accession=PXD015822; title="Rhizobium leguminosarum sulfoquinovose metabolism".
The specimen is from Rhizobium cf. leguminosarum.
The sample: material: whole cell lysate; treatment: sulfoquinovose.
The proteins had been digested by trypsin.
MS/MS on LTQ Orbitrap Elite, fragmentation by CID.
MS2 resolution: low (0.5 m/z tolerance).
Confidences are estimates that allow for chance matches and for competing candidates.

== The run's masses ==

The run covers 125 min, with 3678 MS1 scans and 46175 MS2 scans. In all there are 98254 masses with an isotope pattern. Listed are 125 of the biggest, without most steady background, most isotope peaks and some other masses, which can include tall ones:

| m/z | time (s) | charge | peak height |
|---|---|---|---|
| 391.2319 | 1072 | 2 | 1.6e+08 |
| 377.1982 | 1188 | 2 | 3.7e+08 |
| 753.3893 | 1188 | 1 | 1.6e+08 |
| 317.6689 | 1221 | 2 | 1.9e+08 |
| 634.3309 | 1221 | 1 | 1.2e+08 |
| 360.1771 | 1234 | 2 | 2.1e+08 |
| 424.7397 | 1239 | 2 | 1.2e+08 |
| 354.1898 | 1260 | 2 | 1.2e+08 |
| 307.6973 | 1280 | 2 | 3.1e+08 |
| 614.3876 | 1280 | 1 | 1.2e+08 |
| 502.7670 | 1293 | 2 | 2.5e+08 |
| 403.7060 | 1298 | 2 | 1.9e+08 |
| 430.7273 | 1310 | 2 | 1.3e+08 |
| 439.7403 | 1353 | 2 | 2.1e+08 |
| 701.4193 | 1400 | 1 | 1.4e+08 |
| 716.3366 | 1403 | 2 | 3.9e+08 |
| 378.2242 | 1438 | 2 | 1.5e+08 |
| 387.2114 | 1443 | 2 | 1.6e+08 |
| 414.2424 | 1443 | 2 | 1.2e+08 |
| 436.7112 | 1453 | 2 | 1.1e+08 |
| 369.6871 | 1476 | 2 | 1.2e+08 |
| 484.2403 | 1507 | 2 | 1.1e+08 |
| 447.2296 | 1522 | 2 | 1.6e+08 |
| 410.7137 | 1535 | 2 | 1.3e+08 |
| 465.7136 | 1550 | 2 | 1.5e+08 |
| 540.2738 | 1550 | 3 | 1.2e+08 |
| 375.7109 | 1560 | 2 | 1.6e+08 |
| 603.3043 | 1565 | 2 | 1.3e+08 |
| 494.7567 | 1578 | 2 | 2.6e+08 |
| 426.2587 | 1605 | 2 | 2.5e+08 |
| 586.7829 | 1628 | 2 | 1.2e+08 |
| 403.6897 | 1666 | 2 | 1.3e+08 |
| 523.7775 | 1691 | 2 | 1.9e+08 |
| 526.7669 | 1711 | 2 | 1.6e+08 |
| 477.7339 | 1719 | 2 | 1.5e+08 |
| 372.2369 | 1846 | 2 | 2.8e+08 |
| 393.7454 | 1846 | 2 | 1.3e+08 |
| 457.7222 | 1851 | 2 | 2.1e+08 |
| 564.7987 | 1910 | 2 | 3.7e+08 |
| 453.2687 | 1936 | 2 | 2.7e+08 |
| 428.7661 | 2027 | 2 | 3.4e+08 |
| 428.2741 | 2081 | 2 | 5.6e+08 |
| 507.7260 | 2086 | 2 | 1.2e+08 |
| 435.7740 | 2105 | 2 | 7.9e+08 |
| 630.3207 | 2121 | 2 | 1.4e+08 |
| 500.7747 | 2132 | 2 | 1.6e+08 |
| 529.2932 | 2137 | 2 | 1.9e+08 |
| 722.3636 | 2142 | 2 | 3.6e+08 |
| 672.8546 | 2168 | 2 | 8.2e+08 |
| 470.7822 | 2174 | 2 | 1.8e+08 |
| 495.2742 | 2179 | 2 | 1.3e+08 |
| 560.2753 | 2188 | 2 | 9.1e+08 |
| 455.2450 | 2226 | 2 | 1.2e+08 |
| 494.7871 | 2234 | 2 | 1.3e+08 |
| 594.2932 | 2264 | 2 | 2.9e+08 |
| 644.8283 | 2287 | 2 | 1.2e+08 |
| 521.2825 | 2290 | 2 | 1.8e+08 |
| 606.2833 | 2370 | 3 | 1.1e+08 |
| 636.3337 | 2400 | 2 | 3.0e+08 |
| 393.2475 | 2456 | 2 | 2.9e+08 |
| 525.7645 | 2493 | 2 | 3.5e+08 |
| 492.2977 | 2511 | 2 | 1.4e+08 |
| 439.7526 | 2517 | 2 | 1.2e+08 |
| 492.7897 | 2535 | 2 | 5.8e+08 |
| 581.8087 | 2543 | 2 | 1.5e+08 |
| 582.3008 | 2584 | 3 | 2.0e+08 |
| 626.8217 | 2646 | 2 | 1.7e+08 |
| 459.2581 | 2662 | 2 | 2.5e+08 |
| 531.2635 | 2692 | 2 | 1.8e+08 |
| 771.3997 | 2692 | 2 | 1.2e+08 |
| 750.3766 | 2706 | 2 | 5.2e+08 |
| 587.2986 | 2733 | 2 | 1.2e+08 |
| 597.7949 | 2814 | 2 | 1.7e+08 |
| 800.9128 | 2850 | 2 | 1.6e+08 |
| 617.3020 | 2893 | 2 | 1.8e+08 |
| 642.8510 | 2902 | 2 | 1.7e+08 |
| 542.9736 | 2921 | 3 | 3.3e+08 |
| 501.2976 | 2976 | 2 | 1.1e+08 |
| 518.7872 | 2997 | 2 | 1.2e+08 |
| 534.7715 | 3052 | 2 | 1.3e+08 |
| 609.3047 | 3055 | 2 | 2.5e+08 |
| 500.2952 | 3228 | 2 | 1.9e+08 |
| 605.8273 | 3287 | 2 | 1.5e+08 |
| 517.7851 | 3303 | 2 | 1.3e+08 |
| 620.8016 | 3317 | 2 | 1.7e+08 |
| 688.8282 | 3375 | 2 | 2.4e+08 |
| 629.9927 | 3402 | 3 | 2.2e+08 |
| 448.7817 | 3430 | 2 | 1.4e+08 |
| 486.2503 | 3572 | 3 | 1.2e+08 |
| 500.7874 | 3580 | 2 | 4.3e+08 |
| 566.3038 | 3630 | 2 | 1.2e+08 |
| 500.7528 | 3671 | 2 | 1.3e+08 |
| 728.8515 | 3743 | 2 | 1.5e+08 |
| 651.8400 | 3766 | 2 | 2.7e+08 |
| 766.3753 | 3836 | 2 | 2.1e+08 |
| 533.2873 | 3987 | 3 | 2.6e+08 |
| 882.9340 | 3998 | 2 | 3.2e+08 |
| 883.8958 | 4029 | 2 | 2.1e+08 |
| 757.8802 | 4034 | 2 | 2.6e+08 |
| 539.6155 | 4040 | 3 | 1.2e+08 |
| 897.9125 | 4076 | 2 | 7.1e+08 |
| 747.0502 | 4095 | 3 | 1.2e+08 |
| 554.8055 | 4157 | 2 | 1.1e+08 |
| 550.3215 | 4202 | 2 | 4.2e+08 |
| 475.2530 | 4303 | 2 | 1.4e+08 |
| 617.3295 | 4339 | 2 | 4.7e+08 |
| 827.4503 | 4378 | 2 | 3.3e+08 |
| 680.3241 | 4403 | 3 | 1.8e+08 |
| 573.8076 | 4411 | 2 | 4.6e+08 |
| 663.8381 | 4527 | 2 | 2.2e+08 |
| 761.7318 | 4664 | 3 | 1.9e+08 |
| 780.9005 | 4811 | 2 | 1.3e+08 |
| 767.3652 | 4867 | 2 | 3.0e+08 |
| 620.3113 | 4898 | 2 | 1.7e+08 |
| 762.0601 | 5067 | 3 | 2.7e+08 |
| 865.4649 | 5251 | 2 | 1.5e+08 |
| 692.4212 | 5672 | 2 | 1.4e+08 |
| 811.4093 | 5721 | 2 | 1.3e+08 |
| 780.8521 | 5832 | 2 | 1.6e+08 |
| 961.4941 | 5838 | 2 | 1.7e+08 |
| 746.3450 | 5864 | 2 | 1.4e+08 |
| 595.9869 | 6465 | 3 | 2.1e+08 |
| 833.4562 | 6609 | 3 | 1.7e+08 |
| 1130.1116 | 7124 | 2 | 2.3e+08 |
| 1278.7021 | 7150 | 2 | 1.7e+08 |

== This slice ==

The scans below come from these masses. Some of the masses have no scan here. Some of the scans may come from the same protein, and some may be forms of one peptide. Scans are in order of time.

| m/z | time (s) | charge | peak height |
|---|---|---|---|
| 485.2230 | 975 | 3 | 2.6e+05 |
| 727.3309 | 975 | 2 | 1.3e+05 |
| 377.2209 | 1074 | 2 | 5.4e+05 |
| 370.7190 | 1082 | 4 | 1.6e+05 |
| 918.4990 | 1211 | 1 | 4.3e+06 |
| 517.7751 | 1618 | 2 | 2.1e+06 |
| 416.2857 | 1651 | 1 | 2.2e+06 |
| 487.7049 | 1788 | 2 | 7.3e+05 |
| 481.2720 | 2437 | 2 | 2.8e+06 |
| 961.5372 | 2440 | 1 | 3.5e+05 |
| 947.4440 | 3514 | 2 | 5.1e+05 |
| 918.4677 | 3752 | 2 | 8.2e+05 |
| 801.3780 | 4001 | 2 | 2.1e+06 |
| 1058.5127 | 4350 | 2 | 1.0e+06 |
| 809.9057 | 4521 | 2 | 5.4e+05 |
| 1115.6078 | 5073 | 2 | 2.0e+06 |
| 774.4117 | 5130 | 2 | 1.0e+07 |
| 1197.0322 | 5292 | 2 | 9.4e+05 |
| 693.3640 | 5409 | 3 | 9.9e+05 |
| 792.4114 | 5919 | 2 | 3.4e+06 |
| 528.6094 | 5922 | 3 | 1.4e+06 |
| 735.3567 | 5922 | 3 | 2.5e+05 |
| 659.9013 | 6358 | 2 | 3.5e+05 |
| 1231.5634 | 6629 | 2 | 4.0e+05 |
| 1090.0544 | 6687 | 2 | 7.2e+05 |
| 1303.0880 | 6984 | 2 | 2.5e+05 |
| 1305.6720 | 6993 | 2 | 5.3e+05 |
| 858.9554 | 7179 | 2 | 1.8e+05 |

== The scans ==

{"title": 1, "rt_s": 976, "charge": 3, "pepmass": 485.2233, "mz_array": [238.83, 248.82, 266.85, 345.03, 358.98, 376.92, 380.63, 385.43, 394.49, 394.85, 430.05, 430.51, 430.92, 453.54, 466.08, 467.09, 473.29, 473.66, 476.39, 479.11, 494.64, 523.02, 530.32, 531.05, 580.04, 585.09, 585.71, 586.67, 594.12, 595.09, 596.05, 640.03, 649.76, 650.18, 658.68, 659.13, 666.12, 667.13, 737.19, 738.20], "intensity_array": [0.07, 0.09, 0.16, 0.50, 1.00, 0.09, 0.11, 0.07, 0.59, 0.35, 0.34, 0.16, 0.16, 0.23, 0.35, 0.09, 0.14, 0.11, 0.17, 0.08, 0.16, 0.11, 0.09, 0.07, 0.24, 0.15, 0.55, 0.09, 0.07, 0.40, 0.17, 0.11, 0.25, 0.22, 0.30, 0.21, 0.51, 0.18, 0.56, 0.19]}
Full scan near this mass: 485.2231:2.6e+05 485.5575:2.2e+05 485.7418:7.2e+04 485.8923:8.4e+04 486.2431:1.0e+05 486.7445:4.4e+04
ID: HEQGAGHAAEGYAR
Confidence in the match: firm
From: Acetolactate synthase (HLI17_16935, A0A7Y2R5X9, Rhizobium laguerreae)
Assignments: 238.83 (a2) | 266.85 (b2) | 358.98 (b7(2+)) | 385.43 (b8-H2O(2+)) | 394.49 (b8(2+)) | 430.05 (b9(2+)) | 466.08 (y4) | 467.09 (y4 M+1) | 479.11 (precursor-H2O(3+)) | 494.64 (b10(2+)) | 523.02 (b5 or b11(2+)) | 530.32 (y11(2+)) | 580.04 (b6) | 594.12 (y12(2+)) | 595.09 (y5) | 596.05 (y5 M+1) | 640.03 (b13(2+)) | 649.76 (y13-H2O(2+)) | 658.68 (y13(2+)) | 666.12 (y6) | 667.13 (y6 M+1) | 737.19 (y7) | 738.20 (y7 M+1)

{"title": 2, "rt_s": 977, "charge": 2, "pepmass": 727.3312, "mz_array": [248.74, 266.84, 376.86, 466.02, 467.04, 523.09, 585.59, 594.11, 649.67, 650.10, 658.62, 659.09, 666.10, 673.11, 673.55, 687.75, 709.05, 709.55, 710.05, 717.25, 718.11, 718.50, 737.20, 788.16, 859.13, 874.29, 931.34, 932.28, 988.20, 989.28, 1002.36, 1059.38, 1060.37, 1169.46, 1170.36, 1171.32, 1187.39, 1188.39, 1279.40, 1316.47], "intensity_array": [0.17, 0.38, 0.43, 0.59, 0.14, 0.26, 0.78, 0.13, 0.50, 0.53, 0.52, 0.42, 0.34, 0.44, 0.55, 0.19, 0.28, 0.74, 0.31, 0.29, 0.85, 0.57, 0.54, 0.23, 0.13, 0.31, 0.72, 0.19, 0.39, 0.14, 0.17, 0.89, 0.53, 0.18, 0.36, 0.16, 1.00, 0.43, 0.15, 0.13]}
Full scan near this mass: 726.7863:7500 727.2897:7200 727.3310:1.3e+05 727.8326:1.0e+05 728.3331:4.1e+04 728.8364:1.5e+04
The same neutral mass as scan 1, in a different charge state and at about the same time. Recurring here: that scan's b2, y4, y6, y7, y12(2+) and y13(2+).
ID: HEQGAGHAAEGYAR
Confidence in the match: firm
From: Acetolactate synthase (HLI17_16935, A0A7Y2R5X9, Rhizobium laguerreae)
Assignments: 248.74 (b2-H2O) | 266.84 (b2) | 376.86 (b3-H2O) | 466.02 (y4) | 467.04 (y4 M+1) | 523.09 (b5) | 594.11 (y12(2+)) | 658.62 (y13(2+)) | 666.10 (y6) | 717.25 (b7) | 718.11 (precursor-H2O(2+)) | 737.20 (y7) | 788.16 (b8) | 859.13 (b9) | 874.29 (y8) | 931.34 (y9) | 932.28 (y9 M+1) | 988.20 (b10) | 989.28 (b10 M+1) | 1002.36 (y10) | 1059.38 (y11) | 1060.37 (y11 M+1) | 1169.46 (y12-H2O) | 1187.39 (y12) | 1188.39 (y12 M+1) | 1279.40 (b13) | 1316.47 (y13)

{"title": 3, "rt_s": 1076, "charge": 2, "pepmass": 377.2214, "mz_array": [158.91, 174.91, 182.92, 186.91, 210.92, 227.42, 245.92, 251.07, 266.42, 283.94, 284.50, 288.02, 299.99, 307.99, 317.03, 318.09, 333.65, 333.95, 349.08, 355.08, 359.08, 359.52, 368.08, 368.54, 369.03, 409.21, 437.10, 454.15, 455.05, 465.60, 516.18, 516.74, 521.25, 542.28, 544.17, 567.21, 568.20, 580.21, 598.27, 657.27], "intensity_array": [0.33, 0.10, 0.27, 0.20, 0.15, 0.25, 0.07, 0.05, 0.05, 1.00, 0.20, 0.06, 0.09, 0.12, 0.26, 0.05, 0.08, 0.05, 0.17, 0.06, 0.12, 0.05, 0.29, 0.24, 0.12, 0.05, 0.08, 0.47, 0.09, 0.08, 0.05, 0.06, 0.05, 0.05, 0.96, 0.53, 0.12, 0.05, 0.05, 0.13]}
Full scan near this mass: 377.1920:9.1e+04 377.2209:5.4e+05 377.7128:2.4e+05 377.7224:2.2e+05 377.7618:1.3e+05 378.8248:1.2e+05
ID: SVLHAAR
Confidence in the match: firm
From: HAMP domain-containing protein (GUK36_16900, A0A444ILI4, Rhizobium leguminosarum)
Assignments: 158.91 (a2) | 174.91 (y1) | 186.91 (b2) | 227.42 (y4(2+)) | 245.92 (y2) | 283.94 (y5(2+)) | 299.99 (b3 or y3-NH3) | 317.03 (y3) | 333.65 (y6(2+)) | 368.08 (precursor-H2O(2+)) | 409.21 (a4) | 437.10 (b4) | 454.15 (y4) | 455.05 (y4 M+1) | 567.21 (y5) | 568.20 (y5 M+1)

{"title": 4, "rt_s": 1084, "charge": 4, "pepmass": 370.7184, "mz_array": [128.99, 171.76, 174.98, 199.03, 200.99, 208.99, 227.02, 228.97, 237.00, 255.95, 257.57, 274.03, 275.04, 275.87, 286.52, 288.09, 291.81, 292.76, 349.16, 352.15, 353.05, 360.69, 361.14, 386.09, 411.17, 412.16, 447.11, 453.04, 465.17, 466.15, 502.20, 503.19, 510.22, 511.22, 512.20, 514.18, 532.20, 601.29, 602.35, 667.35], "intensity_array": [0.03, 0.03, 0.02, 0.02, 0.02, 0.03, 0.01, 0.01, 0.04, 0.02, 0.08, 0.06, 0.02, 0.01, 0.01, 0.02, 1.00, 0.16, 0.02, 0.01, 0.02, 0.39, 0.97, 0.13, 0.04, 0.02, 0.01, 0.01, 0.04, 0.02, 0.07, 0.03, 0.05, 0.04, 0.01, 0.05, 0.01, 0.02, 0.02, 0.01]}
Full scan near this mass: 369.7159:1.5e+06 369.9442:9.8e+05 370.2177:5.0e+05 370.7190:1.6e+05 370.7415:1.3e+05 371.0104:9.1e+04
ID: no confident match

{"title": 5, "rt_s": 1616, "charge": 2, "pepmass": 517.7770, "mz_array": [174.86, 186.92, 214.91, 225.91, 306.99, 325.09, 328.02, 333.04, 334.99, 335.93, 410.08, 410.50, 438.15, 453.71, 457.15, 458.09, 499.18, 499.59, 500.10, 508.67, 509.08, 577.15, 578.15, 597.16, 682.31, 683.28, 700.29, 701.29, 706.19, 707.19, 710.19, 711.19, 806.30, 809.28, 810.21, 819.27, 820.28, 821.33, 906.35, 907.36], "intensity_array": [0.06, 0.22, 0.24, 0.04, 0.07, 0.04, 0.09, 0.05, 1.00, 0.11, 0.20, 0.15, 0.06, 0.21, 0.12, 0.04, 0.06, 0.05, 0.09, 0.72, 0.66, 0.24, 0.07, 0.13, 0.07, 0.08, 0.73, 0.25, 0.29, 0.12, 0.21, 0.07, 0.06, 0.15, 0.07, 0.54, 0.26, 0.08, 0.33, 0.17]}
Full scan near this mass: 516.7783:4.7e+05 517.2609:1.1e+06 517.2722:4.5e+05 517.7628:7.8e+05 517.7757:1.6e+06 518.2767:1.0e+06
ID: KPVIFDC[Carbamidomethyl]R
Confidence in the match: fair
Other contenders: KPVLFDC[Carbamidomethyl]R, speculative
These differ only by I and L, which have the same mass.
From: Acetolactate synthase (HLI17_16935, A0A7Y2R5X9, Rhizobium laguerreae)
Assignments, taking the likeliest candidate: 225.91 (b2) | 306.99 (b3-H2O) | 325.09 (b3) | 334.99 (y2) | 438.15 (b4) | 453.71 (y7(2+)) | 508.67 (precursor-H2O(2+)) | 597.16 (y4) | 682.31 (b6-H2O) | 683.28 (b6-NH3) | 700.29 (b6) | 701.29 (b6 M+1) | 710.19 (y5) | 711.19 (y5 M+1) | 809.28 (y6) | 810.21 (y6 M+1) | 906.35 (y7) | 907.36 (y7 M+1)

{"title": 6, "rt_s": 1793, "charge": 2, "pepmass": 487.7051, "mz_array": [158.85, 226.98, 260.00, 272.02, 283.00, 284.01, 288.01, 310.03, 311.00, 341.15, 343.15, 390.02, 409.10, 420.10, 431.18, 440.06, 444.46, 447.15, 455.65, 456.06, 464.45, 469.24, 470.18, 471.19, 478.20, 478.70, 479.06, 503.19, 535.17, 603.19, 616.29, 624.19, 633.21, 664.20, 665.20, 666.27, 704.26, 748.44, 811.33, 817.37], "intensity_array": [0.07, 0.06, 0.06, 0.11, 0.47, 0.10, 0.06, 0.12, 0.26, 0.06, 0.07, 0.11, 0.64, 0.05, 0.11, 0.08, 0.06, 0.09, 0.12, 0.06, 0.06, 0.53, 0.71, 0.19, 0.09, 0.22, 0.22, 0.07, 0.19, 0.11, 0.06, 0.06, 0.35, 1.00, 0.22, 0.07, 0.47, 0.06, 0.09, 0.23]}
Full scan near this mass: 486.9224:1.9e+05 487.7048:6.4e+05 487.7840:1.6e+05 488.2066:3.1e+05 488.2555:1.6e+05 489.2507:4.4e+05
ID: YFEDMNR
Confidence in the match: fair
From: DUF937 domain-containing protein (HLI17_32205, A0A7Y2W8Z1, Rhizobium laguerreae), if the peptide is right
Assignments: 272.02 (y2-NH3) | 283.00 (a2) | 311.00 (b2) | 420.10 (y3) | 440.06 (b3) | 478.70 (precursor-H2O(2+)) | 535.17 (y4) | 664.20 (y5) | 665.20 (y5 M+1) | 811.33 (y6)

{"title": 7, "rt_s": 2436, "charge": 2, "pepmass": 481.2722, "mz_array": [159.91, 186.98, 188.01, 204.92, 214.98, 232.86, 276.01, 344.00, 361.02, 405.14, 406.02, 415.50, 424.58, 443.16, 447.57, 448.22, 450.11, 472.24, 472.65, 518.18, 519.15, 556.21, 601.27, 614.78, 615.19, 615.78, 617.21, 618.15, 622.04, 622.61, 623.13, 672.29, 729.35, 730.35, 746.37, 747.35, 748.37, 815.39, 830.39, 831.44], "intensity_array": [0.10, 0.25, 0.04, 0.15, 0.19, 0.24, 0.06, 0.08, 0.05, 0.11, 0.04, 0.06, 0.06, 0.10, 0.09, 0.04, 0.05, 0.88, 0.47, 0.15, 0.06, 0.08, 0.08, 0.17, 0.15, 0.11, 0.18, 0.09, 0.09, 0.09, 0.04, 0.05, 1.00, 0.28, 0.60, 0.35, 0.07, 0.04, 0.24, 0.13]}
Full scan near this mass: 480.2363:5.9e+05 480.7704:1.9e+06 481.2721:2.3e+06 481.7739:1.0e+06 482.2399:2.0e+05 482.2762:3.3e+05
ID: MTGAEIVLK
Confidence in the match: firm
From: Acetolactate synthase (HLI17_16935, A0A7Y2R5X9, Rhizobium laguerreae)
Assignments: 204.92 (a2) | 214.98 (b2-H2O) | 232.86 (b2) | 361.02 (b4) | 472.65 (precursor-H2O(2+)) | 601.27 (y5) | 672.29 (y6) | 729.35 (y7) | 730.35 (y7 M+1) | 815.39 (b8) | 830.39 (y8) | 831.44 (y8 M+1)

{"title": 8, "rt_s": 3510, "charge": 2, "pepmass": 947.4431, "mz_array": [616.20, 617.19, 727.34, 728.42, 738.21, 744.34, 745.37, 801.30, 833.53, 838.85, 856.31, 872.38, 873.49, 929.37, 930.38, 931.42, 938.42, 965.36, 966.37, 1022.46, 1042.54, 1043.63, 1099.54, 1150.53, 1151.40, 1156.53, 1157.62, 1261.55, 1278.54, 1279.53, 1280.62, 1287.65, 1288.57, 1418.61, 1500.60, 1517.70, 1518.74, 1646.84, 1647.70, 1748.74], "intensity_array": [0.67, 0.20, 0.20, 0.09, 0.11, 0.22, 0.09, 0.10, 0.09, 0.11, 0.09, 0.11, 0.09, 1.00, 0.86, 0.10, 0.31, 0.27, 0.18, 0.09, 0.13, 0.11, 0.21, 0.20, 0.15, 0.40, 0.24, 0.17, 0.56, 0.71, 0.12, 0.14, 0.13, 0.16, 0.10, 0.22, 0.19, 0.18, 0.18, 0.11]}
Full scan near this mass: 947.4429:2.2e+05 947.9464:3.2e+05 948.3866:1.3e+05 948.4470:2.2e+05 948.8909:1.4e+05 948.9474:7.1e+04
ID: AFQEMMGGLGQQPAAQ[Deamidated]TK
Confidence in the match: good
From: DUF937 domain-containing protein (HLI17_32205, A0A7Y2W8Z1, Rhizobium laguerreae)
Assignments: 616.20 (y6) | 617.19 (y6 M+1) | 727.34 (y7-NH3) | 728.42 (y7-NH3 M+1) | 738.21 (b6) | 744.34 (y7) | 745.37 (y7 M+1) | 838.85 (y16(2+)) | 872.38 (y8) | 929.37 (y9) | 938.42 (precursor-H2O(2+)) | 965.36 (b9) | 966.37 (b9 M+1) | 1022.46 (b10) | 1042.54 (y10) | 1043.63 (y10 M+1) | 1099.54 (y11) | 1150.53 (b11) | 1151.40 (b11 M+1) | 1156.53 (y12) | 1157.62 (y12 M+1) | 1261.55 (b12-NH3) | 1278.54 (b12) | 1287.65 (y13) | 1288.57 (y13 M+1) | 1418.61 (y14) | 1500.60 (b15-NH3) | 1517.70 (b15) | 1518.74 (b15 M+1) | 1646.84 (b16) | 1647.70 (b16 M+1)

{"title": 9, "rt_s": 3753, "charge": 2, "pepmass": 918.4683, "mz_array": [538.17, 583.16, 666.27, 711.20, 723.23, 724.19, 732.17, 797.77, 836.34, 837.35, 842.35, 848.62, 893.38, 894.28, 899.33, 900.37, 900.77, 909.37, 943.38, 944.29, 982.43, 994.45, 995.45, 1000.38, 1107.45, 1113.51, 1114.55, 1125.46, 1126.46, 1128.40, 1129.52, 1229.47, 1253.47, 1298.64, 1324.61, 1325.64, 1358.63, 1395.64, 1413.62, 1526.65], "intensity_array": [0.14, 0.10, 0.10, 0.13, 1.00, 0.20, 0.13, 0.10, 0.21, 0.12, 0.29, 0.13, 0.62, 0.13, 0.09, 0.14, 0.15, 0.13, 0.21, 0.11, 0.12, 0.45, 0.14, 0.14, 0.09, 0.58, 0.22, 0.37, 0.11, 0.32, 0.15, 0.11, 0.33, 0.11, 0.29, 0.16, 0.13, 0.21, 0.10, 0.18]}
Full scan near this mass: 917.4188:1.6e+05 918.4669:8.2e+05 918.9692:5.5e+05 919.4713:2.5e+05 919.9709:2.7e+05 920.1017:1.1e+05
ID: AVAAQAAQMTGIGQDIYK
Confidence in the match: firm
From: DUF937 domain-containing protein (HLI17_32205, A0A7Y2W8Z1, Rhizobium laguerreae)
Assignments: 538.17 (y4) | 583.16 (b7) | 666.27 (y5) | 711.20 (b8) | 723.23 (y6) | 724.19 (y6 M+1) | 797.77 (y15(2+)) | 836.34 (y7) | 837.35 (y7 M+1) | 842.35 (b9) | 893.38 (y8) | 894.28 (y8 M+1) | 909.37 (precursor-H2O(2+)) | 943.38 (b10) | 944.29 (b10 M+1) | 982.43 (b11-H2O) | 994.45 (y9) | 995.45 (y9 M+1) | 1000.38 (b11) | 1107.45 (y10-H2O) | 1113.51 (b12) | 1114.55 (b12 M+1) | 1125.46 (y10) | 1126.46 (y10 M+1) | 1253.47 (y11) | 1298.64 (b14) | 1324.61 (y12) | 1325.64 (y12 M+1) | 1395.64 (y13) | 1413.62 (b15) | 1526.65 (b16)

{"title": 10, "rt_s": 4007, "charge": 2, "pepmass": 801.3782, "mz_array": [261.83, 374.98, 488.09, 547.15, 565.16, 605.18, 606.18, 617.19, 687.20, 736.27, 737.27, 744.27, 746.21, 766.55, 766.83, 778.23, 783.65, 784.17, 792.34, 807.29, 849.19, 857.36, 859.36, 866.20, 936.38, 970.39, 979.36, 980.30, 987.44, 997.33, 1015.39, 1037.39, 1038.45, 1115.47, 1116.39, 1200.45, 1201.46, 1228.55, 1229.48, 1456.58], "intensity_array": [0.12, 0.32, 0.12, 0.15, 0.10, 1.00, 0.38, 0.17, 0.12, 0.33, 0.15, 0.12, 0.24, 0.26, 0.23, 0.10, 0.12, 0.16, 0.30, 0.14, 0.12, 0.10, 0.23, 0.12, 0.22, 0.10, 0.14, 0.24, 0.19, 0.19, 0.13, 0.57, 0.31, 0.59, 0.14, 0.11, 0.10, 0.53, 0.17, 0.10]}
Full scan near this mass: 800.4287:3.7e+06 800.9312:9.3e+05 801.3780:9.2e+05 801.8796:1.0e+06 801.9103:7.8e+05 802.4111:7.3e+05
ID: LSNSYTEAMPDFVK
Confidence in the match: good
From: Acetolactate synthase (HLI17_16935, A0A7Y2R5X9, Rhizobium laguerreae)
Assignments: 547.15 (b5-H2O) | 565.16 (b5) | 605.18 (y5) | 606.18 (y5 M+1) | 736.27 (y6) | 737.27 (y6 M+1) | 778.23 (b7-NH3) | 792.34 (precursor-H2O(2+)) | 807.29 (y7) | 849.19 (b8-NH3) | 866.20 (b8) | 936.38 (y8) | 979.36 (b9-H2O) | 980.30 (b9-NH3) | 997.33 (b9) | 1037.39 (y9) | 1038.45 (y9 M+1) | 1200.45 (y10) | 1201.46 (y10 M+1)

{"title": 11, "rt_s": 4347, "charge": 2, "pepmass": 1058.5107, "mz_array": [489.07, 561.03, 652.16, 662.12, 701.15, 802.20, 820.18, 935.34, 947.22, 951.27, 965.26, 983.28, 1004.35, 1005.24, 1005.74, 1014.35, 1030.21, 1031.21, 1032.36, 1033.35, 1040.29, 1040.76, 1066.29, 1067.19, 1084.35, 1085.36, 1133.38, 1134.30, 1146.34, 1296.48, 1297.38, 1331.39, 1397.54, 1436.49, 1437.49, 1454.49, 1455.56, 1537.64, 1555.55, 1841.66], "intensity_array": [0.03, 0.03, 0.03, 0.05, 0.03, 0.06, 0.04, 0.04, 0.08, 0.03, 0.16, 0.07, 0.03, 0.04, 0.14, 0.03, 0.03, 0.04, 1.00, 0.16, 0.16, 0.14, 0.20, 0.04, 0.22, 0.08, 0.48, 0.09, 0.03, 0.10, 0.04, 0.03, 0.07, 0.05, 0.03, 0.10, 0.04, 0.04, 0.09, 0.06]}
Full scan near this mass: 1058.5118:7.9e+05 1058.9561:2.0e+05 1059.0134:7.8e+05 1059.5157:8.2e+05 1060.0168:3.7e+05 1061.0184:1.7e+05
ID: DVQFATGTYTPPADYTIQK
Confidence in the match: firm
From: Acetolactate synthase (HLI17_16935, A0A7Y2R5X9, Rhizobium laguerreae)
Assignments: 489.07 (y4) | 561.03 (b5) | 652.16 (y5) | 662.12 (b6) | 701.15 (b7-H2O) | 802.20 (b8-H2O) | 820.18 (b8) | 935.34 (y8) | 951.27 (y17(2+)) | 965.26 (b9-H2O) | 983.28 (b9) | 1014.35 (y9-H2O) | 1032.36 (y9) | 1033.35 (y9 M+1) | 1066.29 (b10-H2O) | 1067.19 (b10-H2O M+1) | 1084.35 (b10) | 1085.36 (b10 M+1) | 1133.38 (y10) | 1134.30 (y10 M+1) | 1296.48 (y11) | 1297.38 (y11 M+1) | 1331.39 (b13-H2O) | 1397.54 (y12) | 1454.49 (y13) | 1455.56 (y13 M+1) | 1537.64 (y14-H2O) | 1555.55 (y14) | 1841.66 (b17)

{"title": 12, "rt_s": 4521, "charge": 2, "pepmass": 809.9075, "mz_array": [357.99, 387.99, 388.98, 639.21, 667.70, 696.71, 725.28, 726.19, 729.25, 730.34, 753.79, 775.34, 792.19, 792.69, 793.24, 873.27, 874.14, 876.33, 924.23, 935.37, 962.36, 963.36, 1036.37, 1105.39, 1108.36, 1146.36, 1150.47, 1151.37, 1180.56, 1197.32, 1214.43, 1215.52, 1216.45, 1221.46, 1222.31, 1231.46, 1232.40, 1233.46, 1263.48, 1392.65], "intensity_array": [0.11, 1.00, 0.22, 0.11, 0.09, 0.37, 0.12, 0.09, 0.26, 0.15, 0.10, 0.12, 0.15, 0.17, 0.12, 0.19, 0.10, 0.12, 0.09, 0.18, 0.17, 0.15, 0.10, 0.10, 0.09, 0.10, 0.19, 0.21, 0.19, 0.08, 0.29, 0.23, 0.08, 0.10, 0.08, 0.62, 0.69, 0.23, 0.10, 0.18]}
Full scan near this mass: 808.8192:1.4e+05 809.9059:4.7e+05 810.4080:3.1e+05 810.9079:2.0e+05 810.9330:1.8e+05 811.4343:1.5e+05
ID: VANLANC[Carbamidomethyl]FPMIPSGK
Confidence in the match: firm
From: Acetolactate synthase (HLI17_16935, A0A7Y2R5X9, Rhizobium laguerreae)
Assignments: 387.99 (y4) | 388.98 (y4 M+1) | 667.70 (y12(2+)) | 725.28 (b7-H2O or y13(2+)) | 729.25 (y7) | 730.34 (y7 M+1) | 873.27 (b8-NH3) | 874.14 (b8-NH3 M+1) | 876.33 (y8) | 1036.37 (y9) | 1150.47 (y10) | 1214.43 (b11-NH3) | 1215.52 (b11-NH3 M+1) | 1221.46 (y11) | 1222.31 (y11 M+1) | 1231.46 (b11)

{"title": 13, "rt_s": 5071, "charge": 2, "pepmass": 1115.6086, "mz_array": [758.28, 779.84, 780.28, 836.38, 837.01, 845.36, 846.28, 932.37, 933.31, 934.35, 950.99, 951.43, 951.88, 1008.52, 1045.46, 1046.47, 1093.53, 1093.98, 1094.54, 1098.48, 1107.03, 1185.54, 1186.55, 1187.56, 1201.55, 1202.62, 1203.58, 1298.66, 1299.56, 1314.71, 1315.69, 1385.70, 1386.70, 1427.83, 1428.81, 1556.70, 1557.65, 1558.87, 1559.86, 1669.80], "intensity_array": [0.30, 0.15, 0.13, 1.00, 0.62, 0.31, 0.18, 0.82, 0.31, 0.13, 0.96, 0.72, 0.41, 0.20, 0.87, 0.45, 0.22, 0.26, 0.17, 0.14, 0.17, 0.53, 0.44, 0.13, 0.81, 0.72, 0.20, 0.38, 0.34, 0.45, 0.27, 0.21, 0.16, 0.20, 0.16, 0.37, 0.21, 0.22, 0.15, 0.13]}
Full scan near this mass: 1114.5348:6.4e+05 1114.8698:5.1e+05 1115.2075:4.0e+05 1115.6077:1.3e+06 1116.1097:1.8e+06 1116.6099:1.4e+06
ID: unidentified

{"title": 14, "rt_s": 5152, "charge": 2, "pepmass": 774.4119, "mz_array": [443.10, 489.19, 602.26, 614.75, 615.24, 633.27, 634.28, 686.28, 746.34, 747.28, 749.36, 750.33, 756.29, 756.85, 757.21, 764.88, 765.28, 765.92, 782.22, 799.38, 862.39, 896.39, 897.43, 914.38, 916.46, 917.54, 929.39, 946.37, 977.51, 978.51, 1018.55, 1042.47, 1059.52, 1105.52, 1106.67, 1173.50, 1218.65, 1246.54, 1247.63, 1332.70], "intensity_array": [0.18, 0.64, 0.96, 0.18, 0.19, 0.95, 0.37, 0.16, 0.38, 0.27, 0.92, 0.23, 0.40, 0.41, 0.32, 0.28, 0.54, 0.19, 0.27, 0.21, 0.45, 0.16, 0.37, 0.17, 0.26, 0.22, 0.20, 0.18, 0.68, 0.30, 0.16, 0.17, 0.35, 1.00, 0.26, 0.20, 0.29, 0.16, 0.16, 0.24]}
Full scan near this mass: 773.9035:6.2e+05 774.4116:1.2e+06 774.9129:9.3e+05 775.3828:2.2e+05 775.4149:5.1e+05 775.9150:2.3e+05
ID: SQNLQDLFLNTVR
Confidence in the match: firm
From: RNA-binding protein Hfq (hfq, B5ZND2, Rhizobium leguminosarum)
Assignments: 443.10 (b4) | 489.19 (y4) | 602.26 (y5) | 686.28 (b6) | 749.36 (y6) | 750.33 (y6 M+1) | 765.28 (precursor-H2O(2+)) | 782.22 (b7-NH3) | 799.38 (b7) | 862.39 (y7) | 929.39 (b8-NH3) | 946.37 (b8) | 977.51 (y8) | 978.51 (y8 M+1) | 1042.47 (b9-NH3) | 1059.52 (b9) | 1105.52 (y9) | 1106.67 (y9 M+1) | 1173.50 (b10) | 1218.65 (y10) | 1246.54 (a11) | 1332.70 (y11)

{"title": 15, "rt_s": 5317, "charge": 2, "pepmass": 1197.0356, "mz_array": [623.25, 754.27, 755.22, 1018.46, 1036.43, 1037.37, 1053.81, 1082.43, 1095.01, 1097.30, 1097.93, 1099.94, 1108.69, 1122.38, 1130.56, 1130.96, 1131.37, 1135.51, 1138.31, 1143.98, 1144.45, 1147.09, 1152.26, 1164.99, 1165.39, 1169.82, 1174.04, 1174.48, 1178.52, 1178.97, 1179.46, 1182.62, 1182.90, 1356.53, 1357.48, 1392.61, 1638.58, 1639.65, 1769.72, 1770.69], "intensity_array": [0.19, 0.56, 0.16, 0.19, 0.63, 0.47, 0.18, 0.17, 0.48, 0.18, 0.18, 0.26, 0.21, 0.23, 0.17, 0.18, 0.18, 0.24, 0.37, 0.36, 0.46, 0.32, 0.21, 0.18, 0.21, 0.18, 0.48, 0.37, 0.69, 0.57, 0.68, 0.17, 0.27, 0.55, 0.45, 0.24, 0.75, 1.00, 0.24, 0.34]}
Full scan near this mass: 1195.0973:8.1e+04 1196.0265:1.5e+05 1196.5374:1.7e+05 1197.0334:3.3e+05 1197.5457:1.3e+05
ID: HAISTIMPGQPMQMFESEEAAS with an M+1 precursor
Confidence in the match: good
From: RNA-binding protein Hfq (hfq, B5ZND2, Rhizobium leguminosarum)
Assignments: 623.25 (b6) | 754.27 (b7) | 755.22 (b7 M+1) | 1018.46 (b10-H2O) | 1036.43 (b10) | 1037.37 (b10 M+1) | 1108.69 (b20(2+)) | 1143.98 (b21(2+)) | 1356.53 (y12) | 1357.48 (y12 M+1) | 1392.61 (b13) | 1638.58 (y15) | 1769.72 (y16)

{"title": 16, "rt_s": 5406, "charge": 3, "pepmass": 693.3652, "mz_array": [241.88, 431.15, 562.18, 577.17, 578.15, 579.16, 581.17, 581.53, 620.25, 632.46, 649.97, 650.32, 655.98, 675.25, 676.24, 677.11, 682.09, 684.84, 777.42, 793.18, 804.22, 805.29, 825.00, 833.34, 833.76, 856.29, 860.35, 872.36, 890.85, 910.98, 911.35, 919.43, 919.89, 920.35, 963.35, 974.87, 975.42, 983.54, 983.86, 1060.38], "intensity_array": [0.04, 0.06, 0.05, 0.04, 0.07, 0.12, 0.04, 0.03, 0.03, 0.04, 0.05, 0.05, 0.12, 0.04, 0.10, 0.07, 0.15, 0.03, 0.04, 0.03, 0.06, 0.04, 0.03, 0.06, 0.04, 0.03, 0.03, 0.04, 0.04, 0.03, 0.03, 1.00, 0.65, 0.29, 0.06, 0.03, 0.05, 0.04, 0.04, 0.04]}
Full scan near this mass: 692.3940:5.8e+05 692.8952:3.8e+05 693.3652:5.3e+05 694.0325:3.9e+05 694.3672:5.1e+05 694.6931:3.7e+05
ID: IQGDLNQIHAAIELMANAR
Confidence in the match: firm
From: Acetolactate synthase (HLI17_16935, A0A7Y2R5X9, Rhizobium laguerreae)
Assignments: 431.15 (y4) | 562.18 (y5) | 581.17 (b11(2+)) | 675.25 (y6) | 804.22 (y7) | 805.29 (y7 M+1) | 919.43 (y17(2+))

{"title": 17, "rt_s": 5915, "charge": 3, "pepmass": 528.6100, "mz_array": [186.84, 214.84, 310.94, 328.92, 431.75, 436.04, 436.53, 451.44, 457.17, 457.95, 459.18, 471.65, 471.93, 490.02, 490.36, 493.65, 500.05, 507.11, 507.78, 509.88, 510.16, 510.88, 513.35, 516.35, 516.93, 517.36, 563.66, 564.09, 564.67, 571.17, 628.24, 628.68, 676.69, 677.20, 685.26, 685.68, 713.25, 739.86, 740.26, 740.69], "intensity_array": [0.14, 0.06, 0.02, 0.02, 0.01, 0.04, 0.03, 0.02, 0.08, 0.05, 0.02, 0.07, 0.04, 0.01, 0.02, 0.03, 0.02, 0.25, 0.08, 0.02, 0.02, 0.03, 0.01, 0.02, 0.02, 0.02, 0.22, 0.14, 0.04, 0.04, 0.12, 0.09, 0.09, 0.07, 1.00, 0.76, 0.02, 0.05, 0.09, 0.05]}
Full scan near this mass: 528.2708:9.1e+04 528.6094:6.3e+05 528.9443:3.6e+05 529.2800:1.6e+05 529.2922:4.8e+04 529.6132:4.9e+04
ID: DVNELAAVIHEAFR
Confidence in the match: good
From: Acetolactate synthase (HLI17_16935, A0A7Y2R5X9, Rhizobium laguerreae)
Assignments: 186.84 (a2) | 214.84 (b2) | 436.04 (y7(2+)) | 457.17 (y12(3+)) | 471.65 (y8(2+)) | 507.11 (y9(2+)) | 563.66 (y10(2+)) | 571.17 (b5) | 628.24 (y11(2+)) | 676.69 (y12-NH3(2+) or y12-H2O(2+)) | 685.26 (y12(2+))

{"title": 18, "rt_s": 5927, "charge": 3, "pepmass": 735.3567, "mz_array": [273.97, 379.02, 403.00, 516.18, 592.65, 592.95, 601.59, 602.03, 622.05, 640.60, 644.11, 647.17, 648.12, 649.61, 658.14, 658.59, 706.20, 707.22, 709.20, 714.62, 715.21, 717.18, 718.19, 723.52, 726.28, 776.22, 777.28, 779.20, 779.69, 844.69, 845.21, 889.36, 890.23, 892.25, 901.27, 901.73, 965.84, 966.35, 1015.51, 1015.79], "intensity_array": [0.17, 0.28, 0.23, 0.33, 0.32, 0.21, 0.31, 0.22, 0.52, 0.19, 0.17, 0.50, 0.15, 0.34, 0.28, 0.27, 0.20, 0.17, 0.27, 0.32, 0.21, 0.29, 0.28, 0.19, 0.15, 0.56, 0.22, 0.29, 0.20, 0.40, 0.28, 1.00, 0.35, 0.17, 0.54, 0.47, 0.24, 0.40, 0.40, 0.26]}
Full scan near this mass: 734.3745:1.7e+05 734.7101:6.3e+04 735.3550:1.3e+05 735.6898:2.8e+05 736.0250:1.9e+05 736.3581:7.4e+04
ID: C[Carbamidomethyl]EKPENLDDTILEMIEVR
Confidence in the match: fair
Other contenders: C[Carbamidomethyl]EKPDQLDDTILEMIEVR, speculative
Another sequence also explains some of the peaks.
From: Acetolactate synthase (HLI17_16935, A0A7Y2R5X9, Rhizobium laguerreae), if the peptide is right
Assignments, taking the likeliest candidate: 273.97 (y2) | 403.00 (y3) | 516.18 (y4) | 592.65 (b10-H2O(2+)) | 601.59 (b10(2+)) | 644.11 (b5) | 647.17 (y5) | 648.12 (y5 M+1) | 658.14 (b11(2+)) | 714.62 (b12(2+)) | 776.22 (y6) | 777.28 (y6 M+1) | 779.20 (b13(2+)) | 844.69 (b14(2+)) | 889.36 (y7) | 890.23 (y7 M+1) | 892.25 (b15-H2O(2+)) | 901.27 (b15(2+)) | 966.35 (b16(2+)) | 1015.51 (b17(2+))

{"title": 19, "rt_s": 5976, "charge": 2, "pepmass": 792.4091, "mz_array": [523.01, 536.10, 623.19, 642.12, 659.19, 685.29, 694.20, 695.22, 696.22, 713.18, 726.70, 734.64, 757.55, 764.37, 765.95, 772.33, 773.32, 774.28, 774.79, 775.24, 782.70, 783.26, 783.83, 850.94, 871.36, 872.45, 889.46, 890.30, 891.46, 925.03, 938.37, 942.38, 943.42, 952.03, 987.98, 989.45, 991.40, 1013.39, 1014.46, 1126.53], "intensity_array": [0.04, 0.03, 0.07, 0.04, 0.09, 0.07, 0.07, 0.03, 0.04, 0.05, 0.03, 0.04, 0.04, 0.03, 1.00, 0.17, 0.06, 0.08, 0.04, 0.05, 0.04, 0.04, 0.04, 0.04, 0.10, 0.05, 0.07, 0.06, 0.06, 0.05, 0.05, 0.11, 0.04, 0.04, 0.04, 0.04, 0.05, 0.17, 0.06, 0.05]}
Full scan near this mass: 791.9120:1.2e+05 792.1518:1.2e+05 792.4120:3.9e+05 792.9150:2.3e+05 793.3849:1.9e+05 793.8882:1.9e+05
ID: DVNELAAVIHEAFR
Confidence in the match: firm
From: Acetolactate synthase (HLI17_16935, A0A7Y2R5X9, Rhizobium laguerreae)
Assignments: 659.19 (y5) | 696.22 (b7-NH3) | 713.18 (b7) | 772.33 (y6) | 773.32 (y6 M+1) | 871.36 (y7) | 872.45 (y7 M+1) | 942.38 (y8) | 943.42 (y8 M+1) | 1013.39 (y9) | 1014.46 (y9 M+1) | 1126.53 (y10)

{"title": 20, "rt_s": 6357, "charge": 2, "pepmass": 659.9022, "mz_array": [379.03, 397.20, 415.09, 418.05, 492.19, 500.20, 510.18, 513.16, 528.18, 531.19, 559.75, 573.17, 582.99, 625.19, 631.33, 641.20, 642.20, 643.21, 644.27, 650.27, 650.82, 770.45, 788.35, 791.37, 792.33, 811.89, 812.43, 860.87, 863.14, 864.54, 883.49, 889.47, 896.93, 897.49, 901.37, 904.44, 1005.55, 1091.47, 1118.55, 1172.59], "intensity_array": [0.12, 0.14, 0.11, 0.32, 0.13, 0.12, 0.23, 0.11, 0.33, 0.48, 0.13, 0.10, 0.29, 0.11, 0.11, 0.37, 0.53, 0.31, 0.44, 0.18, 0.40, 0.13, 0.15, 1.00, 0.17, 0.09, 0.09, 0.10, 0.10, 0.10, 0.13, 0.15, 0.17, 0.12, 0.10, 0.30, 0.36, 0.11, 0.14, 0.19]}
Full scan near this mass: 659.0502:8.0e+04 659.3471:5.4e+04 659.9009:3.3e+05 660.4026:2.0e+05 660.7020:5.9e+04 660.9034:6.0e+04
ID: ISLTIFLIN[Deamidated]GVK
Confidence in the match: good
From: RNA-binding protein Hfq (hfq, B5ZND2, Rhizobium leguminosarum)
Assignments: 397.20 (b4-H2O) | 415.09 (b4) | 418.05 (y4) | 500.20 (a5) | 510.18 (b5-H2O) | 513.16 (y5-H2O) | 528.18 (b5) | 531.19 (y5) | 559.75 (y10(2+)) | 644.27 (y6) | 650.82 (precursor-H2O(2+)) | 770.45 (b7-H2O) | 788.35 (b7) | 791.37 (y7) | 792.33 (y7 M+1) | 883.49 (b8-H2O) | 901.37 (b8) | 904.44 (y8) | 1005.55 (y9) | 1118.55 (y10) | 1172.59 (b11)

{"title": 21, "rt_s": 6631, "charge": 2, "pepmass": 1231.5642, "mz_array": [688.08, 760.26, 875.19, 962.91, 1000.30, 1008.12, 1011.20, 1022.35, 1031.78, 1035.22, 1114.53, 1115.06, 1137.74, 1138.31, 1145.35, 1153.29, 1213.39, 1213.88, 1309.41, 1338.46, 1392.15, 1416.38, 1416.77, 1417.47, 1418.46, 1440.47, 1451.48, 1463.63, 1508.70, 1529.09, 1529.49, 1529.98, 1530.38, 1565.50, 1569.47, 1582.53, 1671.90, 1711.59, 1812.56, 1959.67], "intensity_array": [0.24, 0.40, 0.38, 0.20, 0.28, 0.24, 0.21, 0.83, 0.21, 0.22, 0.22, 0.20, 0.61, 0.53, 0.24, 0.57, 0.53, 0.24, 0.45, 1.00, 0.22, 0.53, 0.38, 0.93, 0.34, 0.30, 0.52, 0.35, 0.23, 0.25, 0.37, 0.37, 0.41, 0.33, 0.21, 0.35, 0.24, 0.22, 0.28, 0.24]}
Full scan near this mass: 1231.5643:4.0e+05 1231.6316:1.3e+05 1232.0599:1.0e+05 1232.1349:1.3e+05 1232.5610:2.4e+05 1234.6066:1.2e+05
ID: VNADSYTEMLNAMFDSGLEVQK
Confidence in the match: firm
From: DUF937 domain-containing protein (HLI17_32205, A0A7Y2W8Z1, Rhizobium laguerreae)
Assignments: 760.26 (y7) | 875.19 (y8) | 1011.20 (b9) | 1022.35 (y9) | 1031.78 (y18(2+)) | 1153.29 (y10) | 1309.41 (b12) | 1338.46 (y12) | 1440.47 (b13) | 1451.48 (y13) | 1569.47 (b14-H2O) | 1582.53 (y14) | 1711.59 (y15) | 1812.56 (y16) | 1959.67 (b18)

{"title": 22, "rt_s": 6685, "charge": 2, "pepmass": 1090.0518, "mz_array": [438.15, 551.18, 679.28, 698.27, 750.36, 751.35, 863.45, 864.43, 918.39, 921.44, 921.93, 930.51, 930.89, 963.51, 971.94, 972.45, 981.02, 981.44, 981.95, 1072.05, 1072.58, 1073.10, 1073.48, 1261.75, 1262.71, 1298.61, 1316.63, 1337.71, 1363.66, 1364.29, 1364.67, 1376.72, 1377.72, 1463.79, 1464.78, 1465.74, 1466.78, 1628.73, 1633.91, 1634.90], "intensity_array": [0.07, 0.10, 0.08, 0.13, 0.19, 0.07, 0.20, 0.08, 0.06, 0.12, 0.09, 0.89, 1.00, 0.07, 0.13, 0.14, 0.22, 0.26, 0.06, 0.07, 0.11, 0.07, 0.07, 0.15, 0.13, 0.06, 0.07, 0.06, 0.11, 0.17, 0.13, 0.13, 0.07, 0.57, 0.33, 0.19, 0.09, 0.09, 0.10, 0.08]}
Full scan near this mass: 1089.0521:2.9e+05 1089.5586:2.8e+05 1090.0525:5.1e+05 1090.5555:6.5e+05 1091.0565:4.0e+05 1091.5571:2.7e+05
ID: AFTPEGISDGNNILAQLFGSK
Confidence in the match: firm
From: DUF937 domain-containing protein (HLI17_32205, A0A7Y2W8Z1, Rhizobium laguerreae)
Assignments: 438.15 (y4) | 551.18 (y5) | 679.28 (y6) | 698.27 (b7-H2O) | 750.36 (y7) | 751.35 (y7 M+1) | 863.45 (y8) | 864.43 (y8 M+1) | 918.39 (b9) | 921.44 (y18-H2O(2+)) | 930.89 (y18(2+)) | 971.94 (y19-H2O(2+)) | 981.44 (y19(2+)) | 1072.58 (y10-H2O or b11-NH3) | 1261.75 (y12) | 1262.71 (y12 M+1) | 1298.61 (b13-H2O) | 1316.63 (b13) | 1376.72 (y13) | 1377.72 (y13 M+1) | 1463.79 (y14) | 1464.78 (y14 M+1) | 1628.73 (b16) | 1633.91 (y16) | 1634.90 (y16 M+1)

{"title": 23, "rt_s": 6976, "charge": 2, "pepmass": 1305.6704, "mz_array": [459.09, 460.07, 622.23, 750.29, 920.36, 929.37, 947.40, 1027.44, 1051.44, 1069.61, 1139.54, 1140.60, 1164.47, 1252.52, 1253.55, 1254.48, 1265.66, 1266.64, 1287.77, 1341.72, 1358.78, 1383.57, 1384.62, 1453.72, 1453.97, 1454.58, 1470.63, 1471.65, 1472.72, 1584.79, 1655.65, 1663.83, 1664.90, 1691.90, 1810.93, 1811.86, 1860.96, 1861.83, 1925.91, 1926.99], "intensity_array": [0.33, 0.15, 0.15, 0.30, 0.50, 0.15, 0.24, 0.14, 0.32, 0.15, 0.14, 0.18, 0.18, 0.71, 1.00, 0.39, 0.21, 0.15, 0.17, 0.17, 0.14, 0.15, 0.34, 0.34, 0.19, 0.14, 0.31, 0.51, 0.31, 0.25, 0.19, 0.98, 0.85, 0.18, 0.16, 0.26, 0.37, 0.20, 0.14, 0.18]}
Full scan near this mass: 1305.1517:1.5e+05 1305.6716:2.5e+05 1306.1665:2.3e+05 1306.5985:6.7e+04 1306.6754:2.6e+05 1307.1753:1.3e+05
ID: ELVELTDFPITSTLMGLGAYPASGK
Confidence in the match: good
From: Acetolactate synthase (HLI17_16935, A0A7Y2R5X9, Rhizobium laguerreae)
Assignments: 459.09 (y5) | 622.23 (y6) | 750.29 (y8) | 920.36 (y10) | 929.37 (b8-H2O) | 947.40 (b8) | 1027.44 (b9-NH3) | 1051.44 (y11) | 1139.54 (b10-H2O) | 1164.47 (y12) | 1265.66 (y13) | 1266.64 (y13 M+1) | 1453.72 (y15) | 1663.83 (y17) | 1664.90 (y17 M+1) | 1810.93 (y18) | 1860.96 (b17) | 1861.83 (b17 M+1) | 1925.91 (y19) | 1926.99 (y19 M+1)

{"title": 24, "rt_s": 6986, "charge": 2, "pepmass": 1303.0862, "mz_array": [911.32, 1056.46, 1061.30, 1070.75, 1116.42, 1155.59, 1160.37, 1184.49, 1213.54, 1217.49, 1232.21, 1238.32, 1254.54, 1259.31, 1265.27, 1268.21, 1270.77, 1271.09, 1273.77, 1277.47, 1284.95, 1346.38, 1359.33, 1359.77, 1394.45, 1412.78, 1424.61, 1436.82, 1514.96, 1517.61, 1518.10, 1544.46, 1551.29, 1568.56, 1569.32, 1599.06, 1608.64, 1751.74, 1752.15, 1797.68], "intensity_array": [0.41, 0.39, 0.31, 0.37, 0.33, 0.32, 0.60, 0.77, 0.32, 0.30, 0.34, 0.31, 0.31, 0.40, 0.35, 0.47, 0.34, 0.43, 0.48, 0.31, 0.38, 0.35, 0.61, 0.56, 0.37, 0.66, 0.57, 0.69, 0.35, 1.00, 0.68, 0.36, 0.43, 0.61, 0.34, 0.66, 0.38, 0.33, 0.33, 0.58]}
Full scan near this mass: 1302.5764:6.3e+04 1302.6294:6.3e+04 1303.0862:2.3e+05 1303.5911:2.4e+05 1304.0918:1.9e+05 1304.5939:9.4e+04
ID: unidentified

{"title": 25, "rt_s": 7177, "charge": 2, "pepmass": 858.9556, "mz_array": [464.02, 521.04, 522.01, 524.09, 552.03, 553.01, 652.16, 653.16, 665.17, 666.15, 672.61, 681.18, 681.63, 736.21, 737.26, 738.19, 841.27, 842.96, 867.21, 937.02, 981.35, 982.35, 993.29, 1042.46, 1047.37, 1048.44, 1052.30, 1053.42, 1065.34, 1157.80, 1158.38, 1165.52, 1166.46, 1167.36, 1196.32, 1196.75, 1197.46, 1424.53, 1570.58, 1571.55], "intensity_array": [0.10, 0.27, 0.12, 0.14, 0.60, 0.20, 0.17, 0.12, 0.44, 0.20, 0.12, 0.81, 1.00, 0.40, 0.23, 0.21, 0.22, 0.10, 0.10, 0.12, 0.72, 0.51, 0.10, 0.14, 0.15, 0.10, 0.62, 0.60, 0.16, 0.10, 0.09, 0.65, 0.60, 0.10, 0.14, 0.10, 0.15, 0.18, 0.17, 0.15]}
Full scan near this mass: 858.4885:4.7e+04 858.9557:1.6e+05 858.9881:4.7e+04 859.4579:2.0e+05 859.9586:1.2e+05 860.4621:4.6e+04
ID: [Gln->pyro-Glu]-QMLPVLADTLMGGLFK
Confidence in the match: firm
From: DUF937 domain-containing protein (HLI17_32205, A0A7Y2W8Z1, Rhizobium laguerreae)
Assignments: 464.02 (y4) | 521.04 (y5) | 522.01 (y5 M+1) | 524.09 (a5) | 552.03 (b5) | 553.01 (b5 M+1) | 652.16 (y6) | 665.17 (b6) | 666.15 (b6 M+1) | 681.63 (y13(2+)) | 736.21 (b7) | 737.26 (b7 M+1) | 981.35 (y9) | 982.35 (y9 M+1) | 1047.37 (b10-H2O) | 1048.44 (b10-H2O M+1) | 1052.30 (y10) | 1065.34 (b10) | 1165.52 (y11) | 1166.46 (y11 M+1) | 1196.32 (b11) | 1570.58 (b15) | 1571.55 (b15 M+1)

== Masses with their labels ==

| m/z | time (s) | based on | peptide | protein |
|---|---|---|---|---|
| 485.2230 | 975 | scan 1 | HEQGAGHAAEGYAR | Acetolactate synthase (A0A7Y2R5X9) |
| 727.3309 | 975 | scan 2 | HEQGAGHAAEGYAR | Acetolactate synthase (A0A7Y2R5X9) |
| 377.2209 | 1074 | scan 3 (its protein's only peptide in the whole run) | SVLHAAR | HAMP domain-containing protein (A0A444ILI4) (rests on one peptide) |
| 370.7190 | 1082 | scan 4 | unassigned | - |
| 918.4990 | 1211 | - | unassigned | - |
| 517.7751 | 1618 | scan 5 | KPVIFDC[Carbamidomethyl]R (I or L uncertain) | Acetolactate synthase (A0A7Y2R5X9) |
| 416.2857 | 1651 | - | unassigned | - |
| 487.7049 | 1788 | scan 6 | YFEDMNR (uncertain) | DUF937 domain-containing protein (A0A7Y2W8Z1), if the peptide is right |
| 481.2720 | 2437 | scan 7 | MTGAEIVLK | Acetolactate synthase (A0A7Y2R5X9) |
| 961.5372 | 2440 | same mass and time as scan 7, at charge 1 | MTGAEIVLK | Acetolactate synthase (A0A7Y2R5X9) |
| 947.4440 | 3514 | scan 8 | AFQEMMGGLGQQPAAQ[Deamidated]TK | DUF937 domain-containing protein (A0A7Y2W8Z1) |
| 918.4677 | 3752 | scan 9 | AVAAQAAQMTGIGQDIYK | DUF937 domain-containing protein (A0A7Y2W8Z1) |
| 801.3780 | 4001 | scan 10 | LSNSYTEAMPDFVK | Acetolactate synthase (A0A7Y2R5X9) |
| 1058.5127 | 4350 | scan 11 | DVQFATGTYTPPADYTIQK | Acetolactate synthase (A0A7Y2R5X9) |
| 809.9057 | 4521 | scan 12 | VANLANC[Carbamidomethyl]FPMIPSGK | Acetolactate synthase (A0A7Y2R5X9) |
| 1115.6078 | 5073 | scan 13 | unassigned | - |
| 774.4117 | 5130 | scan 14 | SQNLQDLFLNTVR | hfq |
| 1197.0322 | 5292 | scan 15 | HAISTIMPGQPMQMFESEEAAS with an M+1 precursor | hfq |
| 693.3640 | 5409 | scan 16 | IQGDLNQIHAAIELMANAR | Acetolactate synthase (A0A7Y2R5X9) |
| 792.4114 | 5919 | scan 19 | DVNELAAVIHEAFR | Acetolactate synthase (A0A7Y2R5X9) |
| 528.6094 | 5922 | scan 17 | DVNELAAVIHEAFR | Acetolactate synthase (A0A7Y2R5X9) |
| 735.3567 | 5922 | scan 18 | C[Carbamidomethyl]EKPENLDDTILEMIEVR (uncertain) | Acetolactate synthase (A0A7Y2R5X9), if the peptide is right |
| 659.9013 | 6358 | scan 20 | ISLTIFLIN[Deamidated]GVK | hfq |
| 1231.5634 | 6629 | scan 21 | VNADSYTEMLNAMFDSGLEVQK | DUF937 domain-containing protein (A0A7Y2W8Z1) |
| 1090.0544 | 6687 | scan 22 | AFTPEGISDGNNILAQLFGSK | DUF937 domain-containing protein (A0A7Y2W8Z1) |
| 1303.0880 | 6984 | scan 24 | unassigned | - |
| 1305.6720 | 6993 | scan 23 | ELVELTDFPITSTLMGLGAYPASGK | Acetolactate synthase (A0A7Y2R5X9) |
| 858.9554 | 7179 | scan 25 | [Gln->pyro-Glu]-QMLPVLADTLMGGLFK | DUF937 domain-containing protein (A0A7Y2W8Z1) |

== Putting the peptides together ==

- Scans 1, 2, 5, 7, 10, 11, 12, 16, 17, 19 and 23: 9 peptides of Acetolactate synthase (HLI17_16935, A0A7Y2R5X9, Rhizobium laguerreae). These scans cover residues 12-20, 58-71, 142-155, 172-190, 196-214, 237-261, 503-516 and 546-568 of its 596 residues. Scan 18 may belong here too.
- Scans 8, 9, 21, 22 and 25: 5 peptides of DUF937 domain-containing protein (HLI17_32205, A0A7Y2W8Z1, Rhizobium laguerreae). These scans cover residues 78-98, 103-136, 212-229 and 242-263 of its 286 residues. Scan 6 may belong here too.
- Scans 14, 15 and 20: 3 peptides of RNA-binding protein Hfq (hfq, B5ZND2, Rhizobium leguminosarum). These scans cover residues 5-17, 21-32 and 59-80 of its 80 residues.